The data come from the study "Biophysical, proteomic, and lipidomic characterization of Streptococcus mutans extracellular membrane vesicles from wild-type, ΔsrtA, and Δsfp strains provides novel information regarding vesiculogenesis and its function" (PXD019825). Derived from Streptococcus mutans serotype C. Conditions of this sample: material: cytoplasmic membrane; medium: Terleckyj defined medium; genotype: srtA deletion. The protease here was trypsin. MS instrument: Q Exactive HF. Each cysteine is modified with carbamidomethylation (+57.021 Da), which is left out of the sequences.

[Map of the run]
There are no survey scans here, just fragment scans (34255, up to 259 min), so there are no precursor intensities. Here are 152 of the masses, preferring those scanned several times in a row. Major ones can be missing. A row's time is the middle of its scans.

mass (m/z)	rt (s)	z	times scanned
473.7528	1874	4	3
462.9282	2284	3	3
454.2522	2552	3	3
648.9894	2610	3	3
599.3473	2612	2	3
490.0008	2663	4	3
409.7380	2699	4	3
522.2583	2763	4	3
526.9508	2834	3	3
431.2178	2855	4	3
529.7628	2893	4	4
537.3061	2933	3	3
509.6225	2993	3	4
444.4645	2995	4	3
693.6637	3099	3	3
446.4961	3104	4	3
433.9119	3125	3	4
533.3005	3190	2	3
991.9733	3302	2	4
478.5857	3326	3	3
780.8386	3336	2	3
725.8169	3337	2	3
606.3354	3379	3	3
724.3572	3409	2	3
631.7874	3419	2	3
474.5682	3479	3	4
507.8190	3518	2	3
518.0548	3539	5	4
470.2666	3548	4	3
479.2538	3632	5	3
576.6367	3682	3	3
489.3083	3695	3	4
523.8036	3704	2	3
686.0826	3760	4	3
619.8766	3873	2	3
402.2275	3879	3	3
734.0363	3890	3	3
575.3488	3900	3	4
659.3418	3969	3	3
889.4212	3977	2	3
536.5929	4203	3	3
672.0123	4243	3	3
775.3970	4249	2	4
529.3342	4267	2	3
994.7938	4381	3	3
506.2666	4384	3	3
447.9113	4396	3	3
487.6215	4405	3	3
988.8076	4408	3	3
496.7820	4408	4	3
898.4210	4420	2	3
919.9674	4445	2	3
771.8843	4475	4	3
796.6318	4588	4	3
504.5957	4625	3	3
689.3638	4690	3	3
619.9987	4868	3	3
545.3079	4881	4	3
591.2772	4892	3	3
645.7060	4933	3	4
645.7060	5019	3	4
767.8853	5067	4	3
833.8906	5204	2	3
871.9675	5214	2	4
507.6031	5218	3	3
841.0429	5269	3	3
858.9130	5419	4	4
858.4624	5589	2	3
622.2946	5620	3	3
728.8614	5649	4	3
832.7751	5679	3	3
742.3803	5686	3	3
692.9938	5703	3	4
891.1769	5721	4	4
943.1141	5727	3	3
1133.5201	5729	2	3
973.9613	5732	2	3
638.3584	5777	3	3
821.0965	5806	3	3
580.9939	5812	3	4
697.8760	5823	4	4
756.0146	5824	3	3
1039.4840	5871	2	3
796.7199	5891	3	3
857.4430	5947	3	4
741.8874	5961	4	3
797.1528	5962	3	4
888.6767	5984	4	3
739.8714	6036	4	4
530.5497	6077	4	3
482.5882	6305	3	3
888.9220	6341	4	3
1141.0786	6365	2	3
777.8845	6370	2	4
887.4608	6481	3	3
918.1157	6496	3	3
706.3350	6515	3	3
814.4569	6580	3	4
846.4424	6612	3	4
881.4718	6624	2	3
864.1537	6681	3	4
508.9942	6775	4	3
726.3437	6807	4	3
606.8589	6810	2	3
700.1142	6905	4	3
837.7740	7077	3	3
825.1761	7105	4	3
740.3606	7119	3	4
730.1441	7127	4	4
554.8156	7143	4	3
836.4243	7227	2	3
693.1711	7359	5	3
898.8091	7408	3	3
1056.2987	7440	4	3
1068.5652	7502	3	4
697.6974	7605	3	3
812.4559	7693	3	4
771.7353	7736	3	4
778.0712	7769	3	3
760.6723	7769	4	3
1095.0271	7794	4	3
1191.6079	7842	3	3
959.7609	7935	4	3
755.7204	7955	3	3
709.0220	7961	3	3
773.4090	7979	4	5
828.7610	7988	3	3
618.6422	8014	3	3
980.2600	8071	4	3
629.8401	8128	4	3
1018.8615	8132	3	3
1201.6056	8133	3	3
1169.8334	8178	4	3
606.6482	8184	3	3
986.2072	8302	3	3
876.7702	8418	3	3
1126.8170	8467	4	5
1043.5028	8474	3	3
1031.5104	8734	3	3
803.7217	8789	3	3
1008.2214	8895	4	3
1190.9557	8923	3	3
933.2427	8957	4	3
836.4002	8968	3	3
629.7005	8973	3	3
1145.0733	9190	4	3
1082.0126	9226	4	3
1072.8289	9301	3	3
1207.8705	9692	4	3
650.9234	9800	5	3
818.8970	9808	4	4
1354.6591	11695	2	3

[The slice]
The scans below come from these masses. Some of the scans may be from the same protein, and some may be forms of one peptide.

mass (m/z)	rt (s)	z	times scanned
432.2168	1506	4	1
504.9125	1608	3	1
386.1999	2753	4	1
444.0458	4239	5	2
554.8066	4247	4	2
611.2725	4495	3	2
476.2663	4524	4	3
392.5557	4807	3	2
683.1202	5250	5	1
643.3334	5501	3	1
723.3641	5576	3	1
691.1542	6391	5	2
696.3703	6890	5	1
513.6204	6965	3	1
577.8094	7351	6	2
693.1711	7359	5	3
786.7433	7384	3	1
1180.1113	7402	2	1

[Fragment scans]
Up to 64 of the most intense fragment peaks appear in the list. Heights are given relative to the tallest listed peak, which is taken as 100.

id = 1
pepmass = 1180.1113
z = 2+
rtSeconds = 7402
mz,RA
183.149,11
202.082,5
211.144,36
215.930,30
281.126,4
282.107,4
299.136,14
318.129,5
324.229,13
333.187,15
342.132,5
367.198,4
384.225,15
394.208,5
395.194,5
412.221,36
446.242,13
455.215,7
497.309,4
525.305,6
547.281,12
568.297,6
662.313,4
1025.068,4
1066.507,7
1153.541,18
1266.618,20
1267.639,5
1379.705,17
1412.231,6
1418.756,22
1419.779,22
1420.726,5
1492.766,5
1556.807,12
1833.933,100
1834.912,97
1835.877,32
Sequences that fit:
#1 NSPLIPEDIIISGAIYDVDTGR selected as M+1 (prob. 0.99)
Ions assigned: 333.187 -> y3; 547.281 -> y5; 662.313 -> y6; 1066.507 -> y10; 1153.541 -> y11; 1266.618 -> y12; 1379.705 -> y13; 1833.933 -> y17; 202.082 -> b2; 299.136 -> b3; 412.221 -> b4; 525.305 -> b5; 281.126 -> b3-H2O; 282.107 -> b3-NH3; 394.208 -> b4-H2O; 395.194 -> b4-NH3; 384.225 -> a4; 497.309 -> a5; 183.149 -> int(PL-CO); 211.144 -> int(PL); 324.229 -> int(PLI); 342.132 -> int(PED); 455.215 -> int(IPED); 568.297 -> int(PEDII)

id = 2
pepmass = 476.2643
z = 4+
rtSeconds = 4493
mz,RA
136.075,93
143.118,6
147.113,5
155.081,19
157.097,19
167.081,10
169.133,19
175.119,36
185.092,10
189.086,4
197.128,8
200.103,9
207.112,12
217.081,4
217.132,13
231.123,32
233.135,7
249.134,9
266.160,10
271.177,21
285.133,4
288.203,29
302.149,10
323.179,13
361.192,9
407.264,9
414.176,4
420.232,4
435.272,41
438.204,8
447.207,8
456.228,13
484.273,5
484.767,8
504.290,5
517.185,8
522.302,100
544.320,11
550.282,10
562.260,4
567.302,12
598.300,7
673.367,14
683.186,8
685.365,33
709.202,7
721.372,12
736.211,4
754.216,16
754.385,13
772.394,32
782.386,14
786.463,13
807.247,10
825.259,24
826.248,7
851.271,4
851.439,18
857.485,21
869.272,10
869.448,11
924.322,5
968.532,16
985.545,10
Sequences that fit:
#1 KHPFGPGPVQALEHFLK (prob. 0.99)
Ions assigned: 147.113 -> y1; 407.264 -> y3; 544.320 -> y4; 673.367 -> y5; 857.485 -> y7; 985.545 -> y8; 266.160 -> b2; 567.302 -> b5; 721.372 -> b7; 361.192 -> b7²⁺; 484.273 -> y8-H2O²⁺; 484.767 -> y8-NH3²⁺; 249.134 -> b2-NH3; 550.282 -> b5-NH3

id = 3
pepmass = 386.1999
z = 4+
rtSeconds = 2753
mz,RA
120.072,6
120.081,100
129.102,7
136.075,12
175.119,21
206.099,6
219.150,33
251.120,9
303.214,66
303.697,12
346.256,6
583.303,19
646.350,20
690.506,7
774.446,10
Sequences that fit:
#1 MFVDFQKEVDKR (prob. 0.90)
Ions assigned: 175.119 -> y1; 303.214 -> y2; 646.350 -> y5; 774.446 -> y6; 251.120 -> a2; 120.081 -> immonium F

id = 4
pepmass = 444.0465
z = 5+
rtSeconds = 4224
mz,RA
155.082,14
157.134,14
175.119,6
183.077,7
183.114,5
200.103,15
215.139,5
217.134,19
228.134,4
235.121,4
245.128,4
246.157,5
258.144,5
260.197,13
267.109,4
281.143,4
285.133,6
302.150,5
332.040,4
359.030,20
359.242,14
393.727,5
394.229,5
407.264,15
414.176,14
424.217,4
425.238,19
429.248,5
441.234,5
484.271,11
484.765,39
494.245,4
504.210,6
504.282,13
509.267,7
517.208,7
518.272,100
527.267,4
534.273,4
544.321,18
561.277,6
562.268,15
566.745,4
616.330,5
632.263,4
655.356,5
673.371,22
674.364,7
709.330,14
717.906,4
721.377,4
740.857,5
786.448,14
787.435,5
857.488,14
Relative to scan 2, the neutral mass is about 314.17 Da heavier. The peaks in common include scan 2's y3, y4, y5 and y7. Shifted by that mass, divided by the ion's charge: scan 2's b7²⁺ to 518.272 (b10²⁺ here).
Sequences that fit:
#1 ADKKHPFGPGPVQALEHFLK (prob. 0.90)
Ions assigned: 260.197 -> y2; 407.264 -> y3; 544.321 -> y4; 673.371 -> y5; 786.448 -> y6; 393.727 -> y6²⁺; 857.488 -> y7; 429.248 -> y7²⁺; 441.234 -> b8²⁺; 518.272 -> b10²⁺; 616.330 -> b12²⁺; 655.356 -> y5-H2O; 484.271 -> y8-H2O²⁺; 484.765 -> y8-NH3²⁺; 509.267 -> b10-H2O²⁺; 155.082 -> int(GP); 200.103 -> int(QA); 217.134 -> int(PF-CO); 228.134 -> int(VQ); 245.128 -> int(PF); 267.109 -> int(EH); 285.133 -> int(HF); 302.150 -> int(PFG); 414.176 -> int(EHF)

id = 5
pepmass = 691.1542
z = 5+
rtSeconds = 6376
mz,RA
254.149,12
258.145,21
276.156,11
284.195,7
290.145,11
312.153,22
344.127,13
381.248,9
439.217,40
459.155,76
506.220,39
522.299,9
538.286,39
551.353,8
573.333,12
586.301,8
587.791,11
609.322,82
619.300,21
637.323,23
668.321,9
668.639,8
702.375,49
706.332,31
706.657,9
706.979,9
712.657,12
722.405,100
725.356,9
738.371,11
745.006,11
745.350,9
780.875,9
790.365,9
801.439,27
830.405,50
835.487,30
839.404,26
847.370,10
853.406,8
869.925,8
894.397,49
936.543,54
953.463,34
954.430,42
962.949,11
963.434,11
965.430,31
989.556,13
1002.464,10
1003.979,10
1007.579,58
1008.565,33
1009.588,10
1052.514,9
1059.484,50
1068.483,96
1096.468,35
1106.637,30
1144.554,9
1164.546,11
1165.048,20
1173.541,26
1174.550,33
Sequences that fit:
#1 EVTLSEHEQKPHYVPMDDPLVATLLAVYEK (prob. 0.90)
Ions assigned: 276.156 -> y2; 439.217 -> y3; 538.286 -> y4; 609.322 -> y5; 722.405 -> y6; 835.487 -> y7; 936.543 -> y8; 1007.579 -> y9; 1106.637 -> y10; 839.404 -> b14²⁺; 953.463 -> b16²⁺; 1068.483 -> b18²⁺; 712.657 -> b18³⁺; 745.006 -> b19³⁺; 1173.541 -> b20²⁺; 258.145 -> y2-H2O; 989.556 -> y9-H2O; 312.153 -> b3-H2O; 1164.546 -> b10-NH3; 780.875 -> b13-H2O²⁺; 830.405 -> b14-H2O²⁺; 1002.464 -> b17-NH3²⁺; 1059.484 -> b18-H2O²⁺; 1165.048 -> b20-NH3²⁺; 284.195 -> int(LVA); 344.127 -> int(PMD); 381.248 -> int(PLVA); 459.155 -> int(PMDD)
Likely co-fragmented peptide: IKTENPGFDAALNTVQSSQADAVMAGMSITDDR, charge 5, m/z 691.53; its peaks: 290.145 -> y2; 506.220 -> y4; 619.300 -> y5; 706.332 -> y6; 894.397 -> y8; 965.430 -> y9; 1096.468 -> y10; 1144.554 -> b11

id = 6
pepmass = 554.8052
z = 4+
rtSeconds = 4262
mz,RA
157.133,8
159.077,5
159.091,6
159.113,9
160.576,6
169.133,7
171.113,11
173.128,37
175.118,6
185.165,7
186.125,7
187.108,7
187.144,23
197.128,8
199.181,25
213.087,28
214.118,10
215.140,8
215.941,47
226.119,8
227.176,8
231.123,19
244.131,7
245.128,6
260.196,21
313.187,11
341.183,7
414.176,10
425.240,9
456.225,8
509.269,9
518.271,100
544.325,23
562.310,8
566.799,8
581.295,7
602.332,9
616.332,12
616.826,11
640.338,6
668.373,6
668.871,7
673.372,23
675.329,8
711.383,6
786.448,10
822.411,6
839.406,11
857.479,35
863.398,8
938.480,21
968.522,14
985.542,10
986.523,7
Same neutral mass as scan 4, at another charge. The peaks in common include that scan's b10²⁺, b12²⁺, y2, y4, y5, y6 and y7.
Sequences that fit:
#1 ADKKHPFGPGPVQALEHFLK (prob. 0.90)
Ions assigned: 260.196 -> y2; 544.325 -> y4; 673.372 -> y5; 786.448 -> y6; 857.479 -> y7; 985.542 -> y8; 668.373 -> y12²⁺; 518.271 -> b10²⁺; 566.799 -> b11²⁺; 616.332 -> b12²⁺; 968.522 -> y8-NH3; 562.310 -> b5-H2O; 509.269 -> b10-H2O²⁺; 159.077 -> a2; 313.187 -> int(QAL); 414.176 -> int(EHF); 456.225 -> int(PFGPG); 668.871 -> y12²⁺ iso1

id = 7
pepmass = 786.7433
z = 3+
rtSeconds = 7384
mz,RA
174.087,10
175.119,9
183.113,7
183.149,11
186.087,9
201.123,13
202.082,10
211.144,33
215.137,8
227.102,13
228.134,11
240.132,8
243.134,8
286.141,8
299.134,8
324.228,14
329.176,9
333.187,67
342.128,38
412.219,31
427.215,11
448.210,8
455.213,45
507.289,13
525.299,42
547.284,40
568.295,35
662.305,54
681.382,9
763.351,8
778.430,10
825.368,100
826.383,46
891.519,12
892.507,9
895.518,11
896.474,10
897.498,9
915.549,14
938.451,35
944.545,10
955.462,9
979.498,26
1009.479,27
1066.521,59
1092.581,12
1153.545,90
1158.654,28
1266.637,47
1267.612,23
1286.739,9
Sequences that fit:
#1 NSPLIPEDIIISGAIYDVDTGR (prob. 0.99)
Ions assigned: 175.119 -> y1; 333.187 -> y3; 448.210 -> y4; 547.284 -> y5; 662.305 -> y6; 825.368 -> y7; 938.451 -> y8; 1009.479 -> y9; 1066.521 -> y10; 1153.545 -> y11; 1266.637 -> y12; 202.082 -> b2; 299.134 -> b3; 412.219 -> b4; 525.299 -> b5; 979.498 -> b9; 1092.581 -> b10; 507.289 -> b5-H2O; 174.087 -> a2; 183.113 -> int(IS-H2O); 183.149 -> int(PL-CO); 201.123 -> int(IS); 211.144 -> int(PL); 227.102 -> int(PE); 324.228 -> int(PLI); 342.128 -> int(PED); 455.213 -> int(IPED); 568.295 -> int(PEDII); 681.382 -> int(PEDIII)

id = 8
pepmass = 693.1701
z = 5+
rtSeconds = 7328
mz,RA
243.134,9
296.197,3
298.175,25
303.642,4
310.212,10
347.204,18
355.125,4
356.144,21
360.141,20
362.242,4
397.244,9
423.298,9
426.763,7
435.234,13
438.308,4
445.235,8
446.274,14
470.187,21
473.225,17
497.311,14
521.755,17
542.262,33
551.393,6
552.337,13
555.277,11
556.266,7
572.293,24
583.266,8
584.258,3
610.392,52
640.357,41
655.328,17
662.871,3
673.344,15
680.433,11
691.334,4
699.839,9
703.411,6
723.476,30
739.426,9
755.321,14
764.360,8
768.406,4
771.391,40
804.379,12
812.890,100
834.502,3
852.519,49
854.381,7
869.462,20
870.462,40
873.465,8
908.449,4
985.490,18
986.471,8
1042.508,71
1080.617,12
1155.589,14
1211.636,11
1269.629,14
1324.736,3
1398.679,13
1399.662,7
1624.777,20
Sequences that fit:
#1 TAKPVILEPMMLVTITVPEENLGDVMGHVTAR (prob. 0.99)
Ions assigned: 347.204 -> y3; 446.274 -> y4; 640.357 -> y6; 771.391 -> y7; 870.462 -> y8; 985.490 -> y9; 1042.508 -> y10; 521.755 -> y10²⁺; 1155.589 -> y11; 1269.629 -> y12; 1398.679 -> y13; 699.839 -> y13²⁺; 764.360 -> y14²⁺; 1624.777 -> y15; 812.890 -> y15²⁺; 542.262 -> y15³⁺; 497.311 -> b5; 610.392 -> b6; 723.476 -> b7; 362.242 -> b7²⁺; 852.519 -> b8; 426.763 -> b8²⁺; 1080.617 -> b10; 1324.736 -> b12; 662.871 -> b12²⁺; 691.334 -> y13-NH3²⁺; 804.379 -> y15-NH3²⁺; 834.502 -> b8-H2O; 243.134 -> int(LE); 298.175 -> int(TVP); 310.212 -> int(PVI); 356.144 -> int(PEE); 360.141 -> int(PMM); 423.298 -> int(PVIL); 438.308 -> int(KPVI); 470.187 -> int(PEEN); 473.225 -> int(PMML); 552.337 -> int(PVILE); 572.293 -> int(PMMLV); 673.344 -> int(PMMLVT)

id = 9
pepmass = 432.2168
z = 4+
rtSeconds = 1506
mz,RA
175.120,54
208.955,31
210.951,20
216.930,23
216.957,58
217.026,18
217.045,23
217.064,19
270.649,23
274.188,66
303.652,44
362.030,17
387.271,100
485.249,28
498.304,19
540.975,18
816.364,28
Sequences that fit:
#1 GRVDGMEAHGNSQIVR (prob. 0.90)
Ions assigned: 175.120 -> y1; 274.188 -> y2; 387.271 -> y3; 485.249 -> b5; 816.364 -> b8; 498.304 -> y4-NH3

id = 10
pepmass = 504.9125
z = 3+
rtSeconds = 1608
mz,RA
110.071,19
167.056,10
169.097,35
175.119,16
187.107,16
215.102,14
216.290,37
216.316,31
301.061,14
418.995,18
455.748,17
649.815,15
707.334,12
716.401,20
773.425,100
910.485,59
Sequences that fit:
#1 VDGMEAHGNSQIVR (prob. 0.90)
Ions assigned: 175.119 -> y1; 716.401 -> y6; 773.425 -> y7; 910.485 -> y8; 455.748 -> y8²⁺; 649.815 -> y12²⁺; 707.334 -> y13²⁺; 215.102 -> b2; 187.107 -> a2; 110.071 -> immonium H

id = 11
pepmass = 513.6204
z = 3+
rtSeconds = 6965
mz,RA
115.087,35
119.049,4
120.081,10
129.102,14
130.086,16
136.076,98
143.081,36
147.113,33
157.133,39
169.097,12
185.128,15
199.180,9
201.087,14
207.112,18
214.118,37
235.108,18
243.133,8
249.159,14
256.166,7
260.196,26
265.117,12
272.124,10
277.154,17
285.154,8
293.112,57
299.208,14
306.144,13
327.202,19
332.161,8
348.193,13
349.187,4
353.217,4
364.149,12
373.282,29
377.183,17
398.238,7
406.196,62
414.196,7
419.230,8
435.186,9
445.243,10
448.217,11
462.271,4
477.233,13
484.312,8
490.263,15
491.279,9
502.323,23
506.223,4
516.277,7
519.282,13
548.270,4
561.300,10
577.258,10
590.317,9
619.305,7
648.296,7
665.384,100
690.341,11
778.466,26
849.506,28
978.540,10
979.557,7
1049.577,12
Sequences that fit:
#1 AAAIYAEAIYELIK (prob. 0.99)
Ions assigned: 147.113 -> y1; 260.196 -> y2; 373.282 -> y3; 502.323 -> y4; 665.384 -> y5; 778.466 -> y6; 849.506 -> y7; 978.540 -> y8; 1049.577 -> y9; 143.081 -> b2; 214.118 -> b3; 327.202 -> b4; 490.263 -> b5; 561.300 -> b6; 690.341 -> b7; 129.102 -> y1-H2O; 130.086 -> y1-NH3; 484.312 -> y4-H2O; 115.087 -> a2; 299.208 -> a4; 462.271 -> a5; 157.133 -> int(AI-CO); 185.128 -> int(AI); 201.087 -> int(AE); 207.112 -> int(YA-CO); 235.108 -> int(YA); 243.133 -> int(EL); 249.159 -> int(IY-CO); 256.166 -> int(AAI); 265.117 -> int(YE-CO); 272.124 -> int(AEA); 277.154 -> int(IY); 293.112 -> int(YE); 348.193 -> int(AIY); 364.149 -> int(YAE); 406.196 -> int(IYE); 419.230 -> int(AAIY); 435.186 -> int(YAEA); 477.233 -> int(IYAE); 519.282 -> int(IYEL); 136.076 -> immonium Y

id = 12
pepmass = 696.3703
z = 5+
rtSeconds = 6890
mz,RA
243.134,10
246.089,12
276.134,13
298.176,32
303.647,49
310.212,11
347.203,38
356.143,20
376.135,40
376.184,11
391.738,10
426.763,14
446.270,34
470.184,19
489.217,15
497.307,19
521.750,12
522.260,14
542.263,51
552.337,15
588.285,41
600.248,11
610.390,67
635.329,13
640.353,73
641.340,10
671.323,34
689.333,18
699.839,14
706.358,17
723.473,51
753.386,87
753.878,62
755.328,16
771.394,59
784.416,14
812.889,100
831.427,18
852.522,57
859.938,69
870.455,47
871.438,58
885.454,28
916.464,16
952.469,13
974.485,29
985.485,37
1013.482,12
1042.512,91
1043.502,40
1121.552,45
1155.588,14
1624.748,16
Against scan 8, this peptide measures about 16.00 Da heavier. The peaks in common include scan 8's y9, y10, y10²⁺, y11, y13²⁺, y15, y15²⁺ and y15³⁺.
Sequences that fit:
#1 TAKPVILEPMM(+15.99)LVTITVPEENLGDVMGHVTAR (prob. 0.50)
#2 TAKPVILEPM(+15.99)MLVTITVPEENLGDVMGHVTAR (prob. 0.40)
The doubt is over which residue is modified.
Ions assigned under the best match: 347.203 -> y3; 446.270 -> y4; 640.353 -> y6; 771.394 -> y7; 870.455 -> y8; 985.485 -> y9; 1042.512 -> y10; 521.750 -> y10²⁺; 1155.588 -> y11; 635.329 -> y12²⁺; 699.839 -> y13²⁺; 1624.748 -> y15; 812.889 -> y15²⁺; 542.263 -> y15³⁺; 497.307 -> b5; 610.390 -> b6; 723.473 -> b7; 852.522 -> b8; 426.763 -> b8²⁺; 753.386 -> y7-H2O; 243.134 -> int(LE); 298.176 -> int(TVP); 310.212 -> int(PVI); 356.143 -> int(PEE); 376.135 -> int(PMM(+15.99)); 470.184 -> int(PEEN); 489.217 -> int(PMM(+15.99)L); 552.337 -> int(PVILE); 588.285 -> int(PMM(+15.99)LV); 689.333 -> int(PMM(+15.99)LVT)

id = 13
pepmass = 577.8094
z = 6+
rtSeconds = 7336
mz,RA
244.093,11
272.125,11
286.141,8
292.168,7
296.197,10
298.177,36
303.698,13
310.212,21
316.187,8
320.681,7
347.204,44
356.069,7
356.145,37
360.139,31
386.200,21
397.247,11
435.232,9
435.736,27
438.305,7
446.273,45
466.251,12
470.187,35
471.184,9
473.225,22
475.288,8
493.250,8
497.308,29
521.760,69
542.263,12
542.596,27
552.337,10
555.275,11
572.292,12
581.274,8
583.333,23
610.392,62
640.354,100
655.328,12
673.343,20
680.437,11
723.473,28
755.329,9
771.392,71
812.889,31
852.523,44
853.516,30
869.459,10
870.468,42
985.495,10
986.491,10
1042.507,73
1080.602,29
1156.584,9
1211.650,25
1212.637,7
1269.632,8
The same neutral mass as scan 8, at another charge and at about the same time. The peaks in common include scan 8's y7, y8, y9, y10, y10²⁺, y12, y15²⁺ and y15³⁺.
Sequences that fit:
#1 TAKPVILEPMMLVTITVPEENLGDVMGHVTAR (prob. 0.99)
Ions assigned: 347.204 -> y3; 446.273 -> y4; 583.333 -> y5; 292.168 -> y5²⁺; 640.354 -> y6; 320.681 -> y6²⁺; 771.392 -> y7; 386.200 -> y7²⁺; 870.468 -> y8; 435.736 -> y8²⁺; 985.495 -> y9; 493.250 -> y9²⁺; 1042.507 -> y10; 521.760 -> y10²⁺; 1269.632 -> y12; 812.889 -> y15²⁺; 542.263 -> y15³⁺; 497.308 -> b5; 610.392 -> b6; 723.473 -> b7; 852.523 -> b8; 475.288 -> b9²⁺; 1080.602 -> b10; 1211.650 -> b11; 244.093 -> int(EN); 272.125 -> int(GDV); 286.141 -> int(LGD); 298.177 -> int(TVP); 310.212 -> int(PVI); 316.187 -> int(TIT); 356.145 -> int(PEE); 360.139 -> int(PMM); 438.305 -> int(KPVI); 470.187 -> int(PEEN); 473.225 -> int(PMML); 552.337 -> int(PVILE); 572.292 -> int(PMMLV); 673.343 -> int(PMMLVT); 986.491 -> y9 iso1

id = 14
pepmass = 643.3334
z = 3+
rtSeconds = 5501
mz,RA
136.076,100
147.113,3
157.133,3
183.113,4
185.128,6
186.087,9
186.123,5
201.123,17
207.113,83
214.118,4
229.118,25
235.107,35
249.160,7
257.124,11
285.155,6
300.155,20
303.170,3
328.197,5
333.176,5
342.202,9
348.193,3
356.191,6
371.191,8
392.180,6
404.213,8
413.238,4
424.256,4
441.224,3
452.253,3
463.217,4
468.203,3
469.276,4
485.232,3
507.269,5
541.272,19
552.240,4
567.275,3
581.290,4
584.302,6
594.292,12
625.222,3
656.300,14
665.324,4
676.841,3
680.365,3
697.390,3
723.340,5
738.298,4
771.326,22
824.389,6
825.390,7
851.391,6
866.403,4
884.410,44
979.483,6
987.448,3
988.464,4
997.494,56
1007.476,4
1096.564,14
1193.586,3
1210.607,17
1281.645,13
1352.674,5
Sequences that fit:
#1 AYLDLAANVLLDDHAGEK (prob. 0.90)
Ions assigned: 147.113 -> y1; 333.176 -> y3; 404.213 -> y4; 541.272 -> y5; 656.300 -> y6; 771.326 -> y7; 884.410 -> y8; 997.494 -> y9; 1096.564 -> y10; 1210.607 -> y11; 1281.645 -> y12; 1352.674 -> y13; 676.841 -> y13²⁺; 235.107 -> b2; 348.193 -> b3; 463.217 -> b4; 866.403 -> y8-H2O; 979.483 -> y9-H2O; 1193.586 -> y11-NH3; 207.113 -> a2; 157.133 -> int(LA-CO); 185.128 -> int(LA); 186.087 -> int(AN); 186.123 -> int(NV-CO); 201.123 -> int(LD-CO); 214.118 -> int(NV); 229.118 -> int(LD); 257.124 -> int(AAN); 285.155 -> int(ANV); 300.155 -> int(DLA); 342.202 -> int(LDL); 356.191 -> int(AANV); 371.191 -> int(DLAA); 392.180 -> int(YLD); 413.238 -> int(LDLA); 136.076 -> immonium Y
Likely co-fragmented peptide: GNPTLEVEVYTESGAFGR, charge 3, m/z 642.65; its peaks: 507.269 -> y5; 723.340 -> y7; 824.389 -> y8; 987.448 -> y9

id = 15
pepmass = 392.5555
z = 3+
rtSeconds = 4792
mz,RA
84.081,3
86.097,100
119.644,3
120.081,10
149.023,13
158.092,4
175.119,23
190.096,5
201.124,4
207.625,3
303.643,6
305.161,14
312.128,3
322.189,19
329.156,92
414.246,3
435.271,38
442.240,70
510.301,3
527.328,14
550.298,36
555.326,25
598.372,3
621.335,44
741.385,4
Sequences that fit:
#1 RGDILADLFR (prob. 0.99)
Ions assigned: 175.119 -> y1; 322.189 -> y2; 435.271 -> y3; 550.298 -> y4; 621.335 -> y5; 329.156 -> b3; 442.240 -> b4; 555.326 -> b5; 741.385 -> b7; 158.092 -> y1-NH3; 305.161 -> y2-NH3; 312.128 -> b3-NH3; 414.246 -> a4; 527.328 -> a5; 86.097 -> immonium L/I; 120.081 -> immonium F

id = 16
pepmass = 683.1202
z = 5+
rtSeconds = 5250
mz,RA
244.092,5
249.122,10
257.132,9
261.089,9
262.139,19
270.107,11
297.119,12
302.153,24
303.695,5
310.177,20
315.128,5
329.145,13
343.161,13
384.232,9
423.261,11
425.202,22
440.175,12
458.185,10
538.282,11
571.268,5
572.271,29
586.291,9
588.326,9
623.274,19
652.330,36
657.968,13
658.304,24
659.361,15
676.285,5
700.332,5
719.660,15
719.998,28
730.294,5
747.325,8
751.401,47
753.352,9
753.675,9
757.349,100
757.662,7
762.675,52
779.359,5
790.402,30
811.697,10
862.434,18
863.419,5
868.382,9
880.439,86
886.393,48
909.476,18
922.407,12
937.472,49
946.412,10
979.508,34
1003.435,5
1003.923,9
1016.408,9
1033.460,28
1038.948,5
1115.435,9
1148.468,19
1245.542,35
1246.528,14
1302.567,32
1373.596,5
Sequences that fit:
#1 RGVAFGAMFPHSTDTMHQANEFVEVNDLYK (prob. 0.99)
Ions assigned: 310.177 -> y2; 423.261 -> y3; 538.282 -> y4; 652.330 -> y5; 751.401 -> y6; 880.439 -> y7; 979.508 -> y8; 384.232 -> b4; 588.326 -> b6; 659.361 -> b7; 790.402 -> b8; 937.472 -> b9; 586.291 -> b11²⁺; 922.407 -> b17²⁺; 657.968 -> b18³⁺; 719.660 -> b20³⁺; 762.675 -> b21³⁺; 811.697 -> b22³⁺; 862.434 -> y7-H2O; 863.419 -> y7-NH3; 779.359 -> b15-H2O²⁺; 909.476 -> a9; 244.092 -> int(NE); 297.119 -> int(ANE-H2O); 315.128 -> int(ANE); 329.145 -> int(VND); 343.161 -> int(EVN); 458.185 -> int(EVND); 658.304 -> b18³⁺ iso1; 719.998 -> b20³⁺ iso1

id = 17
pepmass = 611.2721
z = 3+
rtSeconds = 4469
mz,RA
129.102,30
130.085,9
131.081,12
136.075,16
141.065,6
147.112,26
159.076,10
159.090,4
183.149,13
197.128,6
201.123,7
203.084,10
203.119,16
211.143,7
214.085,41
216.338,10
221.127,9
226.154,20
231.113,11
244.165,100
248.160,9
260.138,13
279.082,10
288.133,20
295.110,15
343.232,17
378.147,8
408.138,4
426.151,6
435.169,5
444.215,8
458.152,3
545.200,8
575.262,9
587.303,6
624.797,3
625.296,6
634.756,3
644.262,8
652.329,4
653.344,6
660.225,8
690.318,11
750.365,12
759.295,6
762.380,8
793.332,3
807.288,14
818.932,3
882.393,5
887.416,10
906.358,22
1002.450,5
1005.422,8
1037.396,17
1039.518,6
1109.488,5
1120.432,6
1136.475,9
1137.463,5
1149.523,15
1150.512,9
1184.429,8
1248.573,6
Sequences that fit:
#1 GTFM(+15.99)MVFDHYEDVPK (prob. 0.95)
Ions assigned: 147.112 -> y1; 244.165 -> y2; 343.232 -> y3; 587.303 -> y5; 750.365 -> y6; 887.416 -> y7; 444.215 -> y7²⁺; 1002.450 -> y8; 1149.523 -> y9; 575.262 -> y9²⁺; 624.797 -> y10²⁺; 690.318 -> y11²⁺; 159.076 -> b2; 129.102 -> y1-H2O; 130.085 -> y1-NH3; 226.154 -> y2-H2O; 141.065 -> b2-H2O; 288.133 -> b3-H2O; 435.169 -> b4-H2O; 131.081 -> a2; 197.128 -> int(VP); 279.082 -> int(M(+15.99)M); 295.110 -> int(FM(+15.99)); 378.147 -> int(M(+15.99)MV); 408.138 -> int(YED); 426.151 -> int(FM(+15.99)M); 545.200 -> int(DHYE); 136.075 -> immonium Y

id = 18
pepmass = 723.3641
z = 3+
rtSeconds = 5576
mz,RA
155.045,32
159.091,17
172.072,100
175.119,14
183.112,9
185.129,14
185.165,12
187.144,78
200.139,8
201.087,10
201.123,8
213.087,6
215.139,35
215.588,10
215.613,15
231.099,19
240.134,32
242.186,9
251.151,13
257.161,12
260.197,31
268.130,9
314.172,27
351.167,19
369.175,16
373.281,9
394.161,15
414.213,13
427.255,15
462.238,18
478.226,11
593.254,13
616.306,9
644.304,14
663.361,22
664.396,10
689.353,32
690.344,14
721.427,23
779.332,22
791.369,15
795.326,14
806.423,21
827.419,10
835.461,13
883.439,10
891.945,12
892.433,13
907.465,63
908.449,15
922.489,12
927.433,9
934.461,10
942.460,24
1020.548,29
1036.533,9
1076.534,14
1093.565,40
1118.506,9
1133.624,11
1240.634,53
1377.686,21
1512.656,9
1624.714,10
Sequences that fit:
#1 GNITEYLHFGNSNGGSFILK (prob. 0.99)
Ions assigned: 260.197 -> y2; 373.281 -> y3; 187.144 -> y3²⁺; 664.396 -> y6; 721.427 -> y7; 835.461 -> y8; 922.489 -> y9; 1036.533 -> y10; 1093.565 -> y11; 1240.634 -> y12; 1377.686 -> y13; 689.353 -> y13²⁺; 827.419 -> y15²⁺; 891.945 -> y16²⁺; 942.460 -> y17²⁺; 172.072 -> b2; 242.186 -> y2-H2O; 1076.534 -> y11-NH3; 883.439 -> y16-NH3²⁺; 155.045 -> b2-NH3; 268.130 -> b3-NH3; 369.175 -> b4-NH3; 257.161 -> a3; 213.087 -> int(TE-H2O); 215.139 -> int(IT); 231.099 -> int(TE); 251.151 -> int(LH); 394.161 -> int(TEY); 414.213 -> int(YLH)

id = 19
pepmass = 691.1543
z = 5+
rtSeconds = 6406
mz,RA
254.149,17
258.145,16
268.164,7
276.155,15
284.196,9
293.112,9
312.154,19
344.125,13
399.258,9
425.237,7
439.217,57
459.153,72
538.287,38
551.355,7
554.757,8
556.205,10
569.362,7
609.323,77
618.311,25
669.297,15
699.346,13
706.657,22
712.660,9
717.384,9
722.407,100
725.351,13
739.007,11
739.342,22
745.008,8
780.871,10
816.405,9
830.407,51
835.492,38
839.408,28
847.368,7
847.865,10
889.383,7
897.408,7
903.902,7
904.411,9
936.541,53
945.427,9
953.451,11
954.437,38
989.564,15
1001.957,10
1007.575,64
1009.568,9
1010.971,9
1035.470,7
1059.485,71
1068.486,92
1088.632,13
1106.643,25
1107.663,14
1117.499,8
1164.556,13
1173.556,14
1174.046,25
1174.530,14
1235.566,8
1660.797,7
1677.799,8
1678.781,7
The same precursor as scan 5. Shared peaks include that scan's y3, y4, y5, y6, y7, y8, y9 and y10.
Sequences that fit:
#1 EVTLSEHEQKPHYVPMDDPLVATLLAVYEK (prob. 0.90)
Ions assigned: 276.155 -> y2; 439.217 -> y3; 538.287 -> y4; 609.323 -> y5; 722.407 -> y6; 835.492 -> y7; 936.541 -> y8; 1007.575 -> y9; 1106.643 -> y10; 839.408 -> b14²⁺; 953.451 -> b16²⁺; 1010.971 -> b17²⁺; 1068.486 -> b18²⁺; 712.660 -> b18³⁺; 745.008 -> b19³⁺; 1173.556 -> b20²⁺; 258.145 -> y2-H2O; 989.564 -> y9-H2O; 1088.632 -> y10-H2O; 312.154 -> b3-H2O; 425.237 -> b4-H2O; 1035.470 -> b9-H2O; 1164.556 -> b10-NH3; 699.346 -> b12-H2O²⁺; 780.871 -> b13-H2O²⁺; 1660.797 -> b14-NH3; 830.407 -> b14-H2O²⁺; 1059.485 -> b18-H2O²⁺; 284.196 -> int(LVA); 293.112 -> int(YE); 344.125 -> int(PMD); 399.258 -> int(ATLL); 459.153 -> int(PMDD); 556.205 -> int(PMDDP)

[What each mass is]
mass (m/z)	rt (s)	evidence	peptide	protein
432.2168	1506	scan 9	GRVDGMEAHGNSQIVR	fusA
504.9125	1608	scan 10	VDGMEAHGNSQIVR	fusA
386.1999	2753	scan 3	MFVDFQKEVDKR	pepV
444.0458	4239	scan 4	ADKKHPFGPGPVQALEHFLK	pepV
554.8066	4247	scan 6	ADKKHPFGPGPVQALEHFLK	pepV
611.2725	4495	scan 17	GTFM(+15.99)MVFDHYEDVPK	fusA
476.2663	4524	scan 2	KHPFGPGPVQALEHFLK	pepV
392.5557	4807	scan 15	RGDILADLFR	pepV
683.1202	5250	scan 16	RGVAFGAMFPHSTDTMHQANEFVEVNDLYK	pepV
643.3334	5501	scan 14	AYLDLAANVLLDDHAGEK	pepV
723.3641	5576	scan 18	GNITEYLHFGNSNGGSFILK	pepV
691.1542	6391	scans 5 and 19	EVTLSEHEQKPHYVPMDDPLVATLLAVYEK	pepV
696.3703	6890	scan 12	TAKPVILEPMM(+15.99)LVTITVPEENLGDVMGHVTAR (site uncertain)	fusA
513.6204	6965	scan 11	AAAIYAEAIYELIK	pepV
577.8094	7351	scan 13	TAKPVILEPMMLVTITVPEENLGDVMGHVTAR	fusA
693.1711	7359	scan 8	TAKPVILEPMMLVTITVPEENLGDVMGHVTAR	fusA
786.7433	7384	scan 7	NSPLIPEDIIISGAIYDVDTGR	carbonic anhydrase (A0AAX1K1F6)
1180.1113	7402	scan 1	NSPLIPEDIIISGAIYDVDTGR selected as M+1	carbonic anhydrase (A0AAX1K1F6)

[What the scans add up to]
- Scans 2, 3, 4, 5, 6, 11, 14, 15, 16, 18 and 19: 9 peptides of Dipeptidase (pepV, Q8DTT4). These scans cover residues 1-22, 35-54, 189-208, 299-316, 376-405 and 427-470 of its 470 residues.
- Scans 8, 9, 10, 12, 13 and 17: 4 peptides of Elongation factor G (fusA, Q8DVV4). These scans cover residues 594-625, 627-642 and 665-679 of its 693 residues.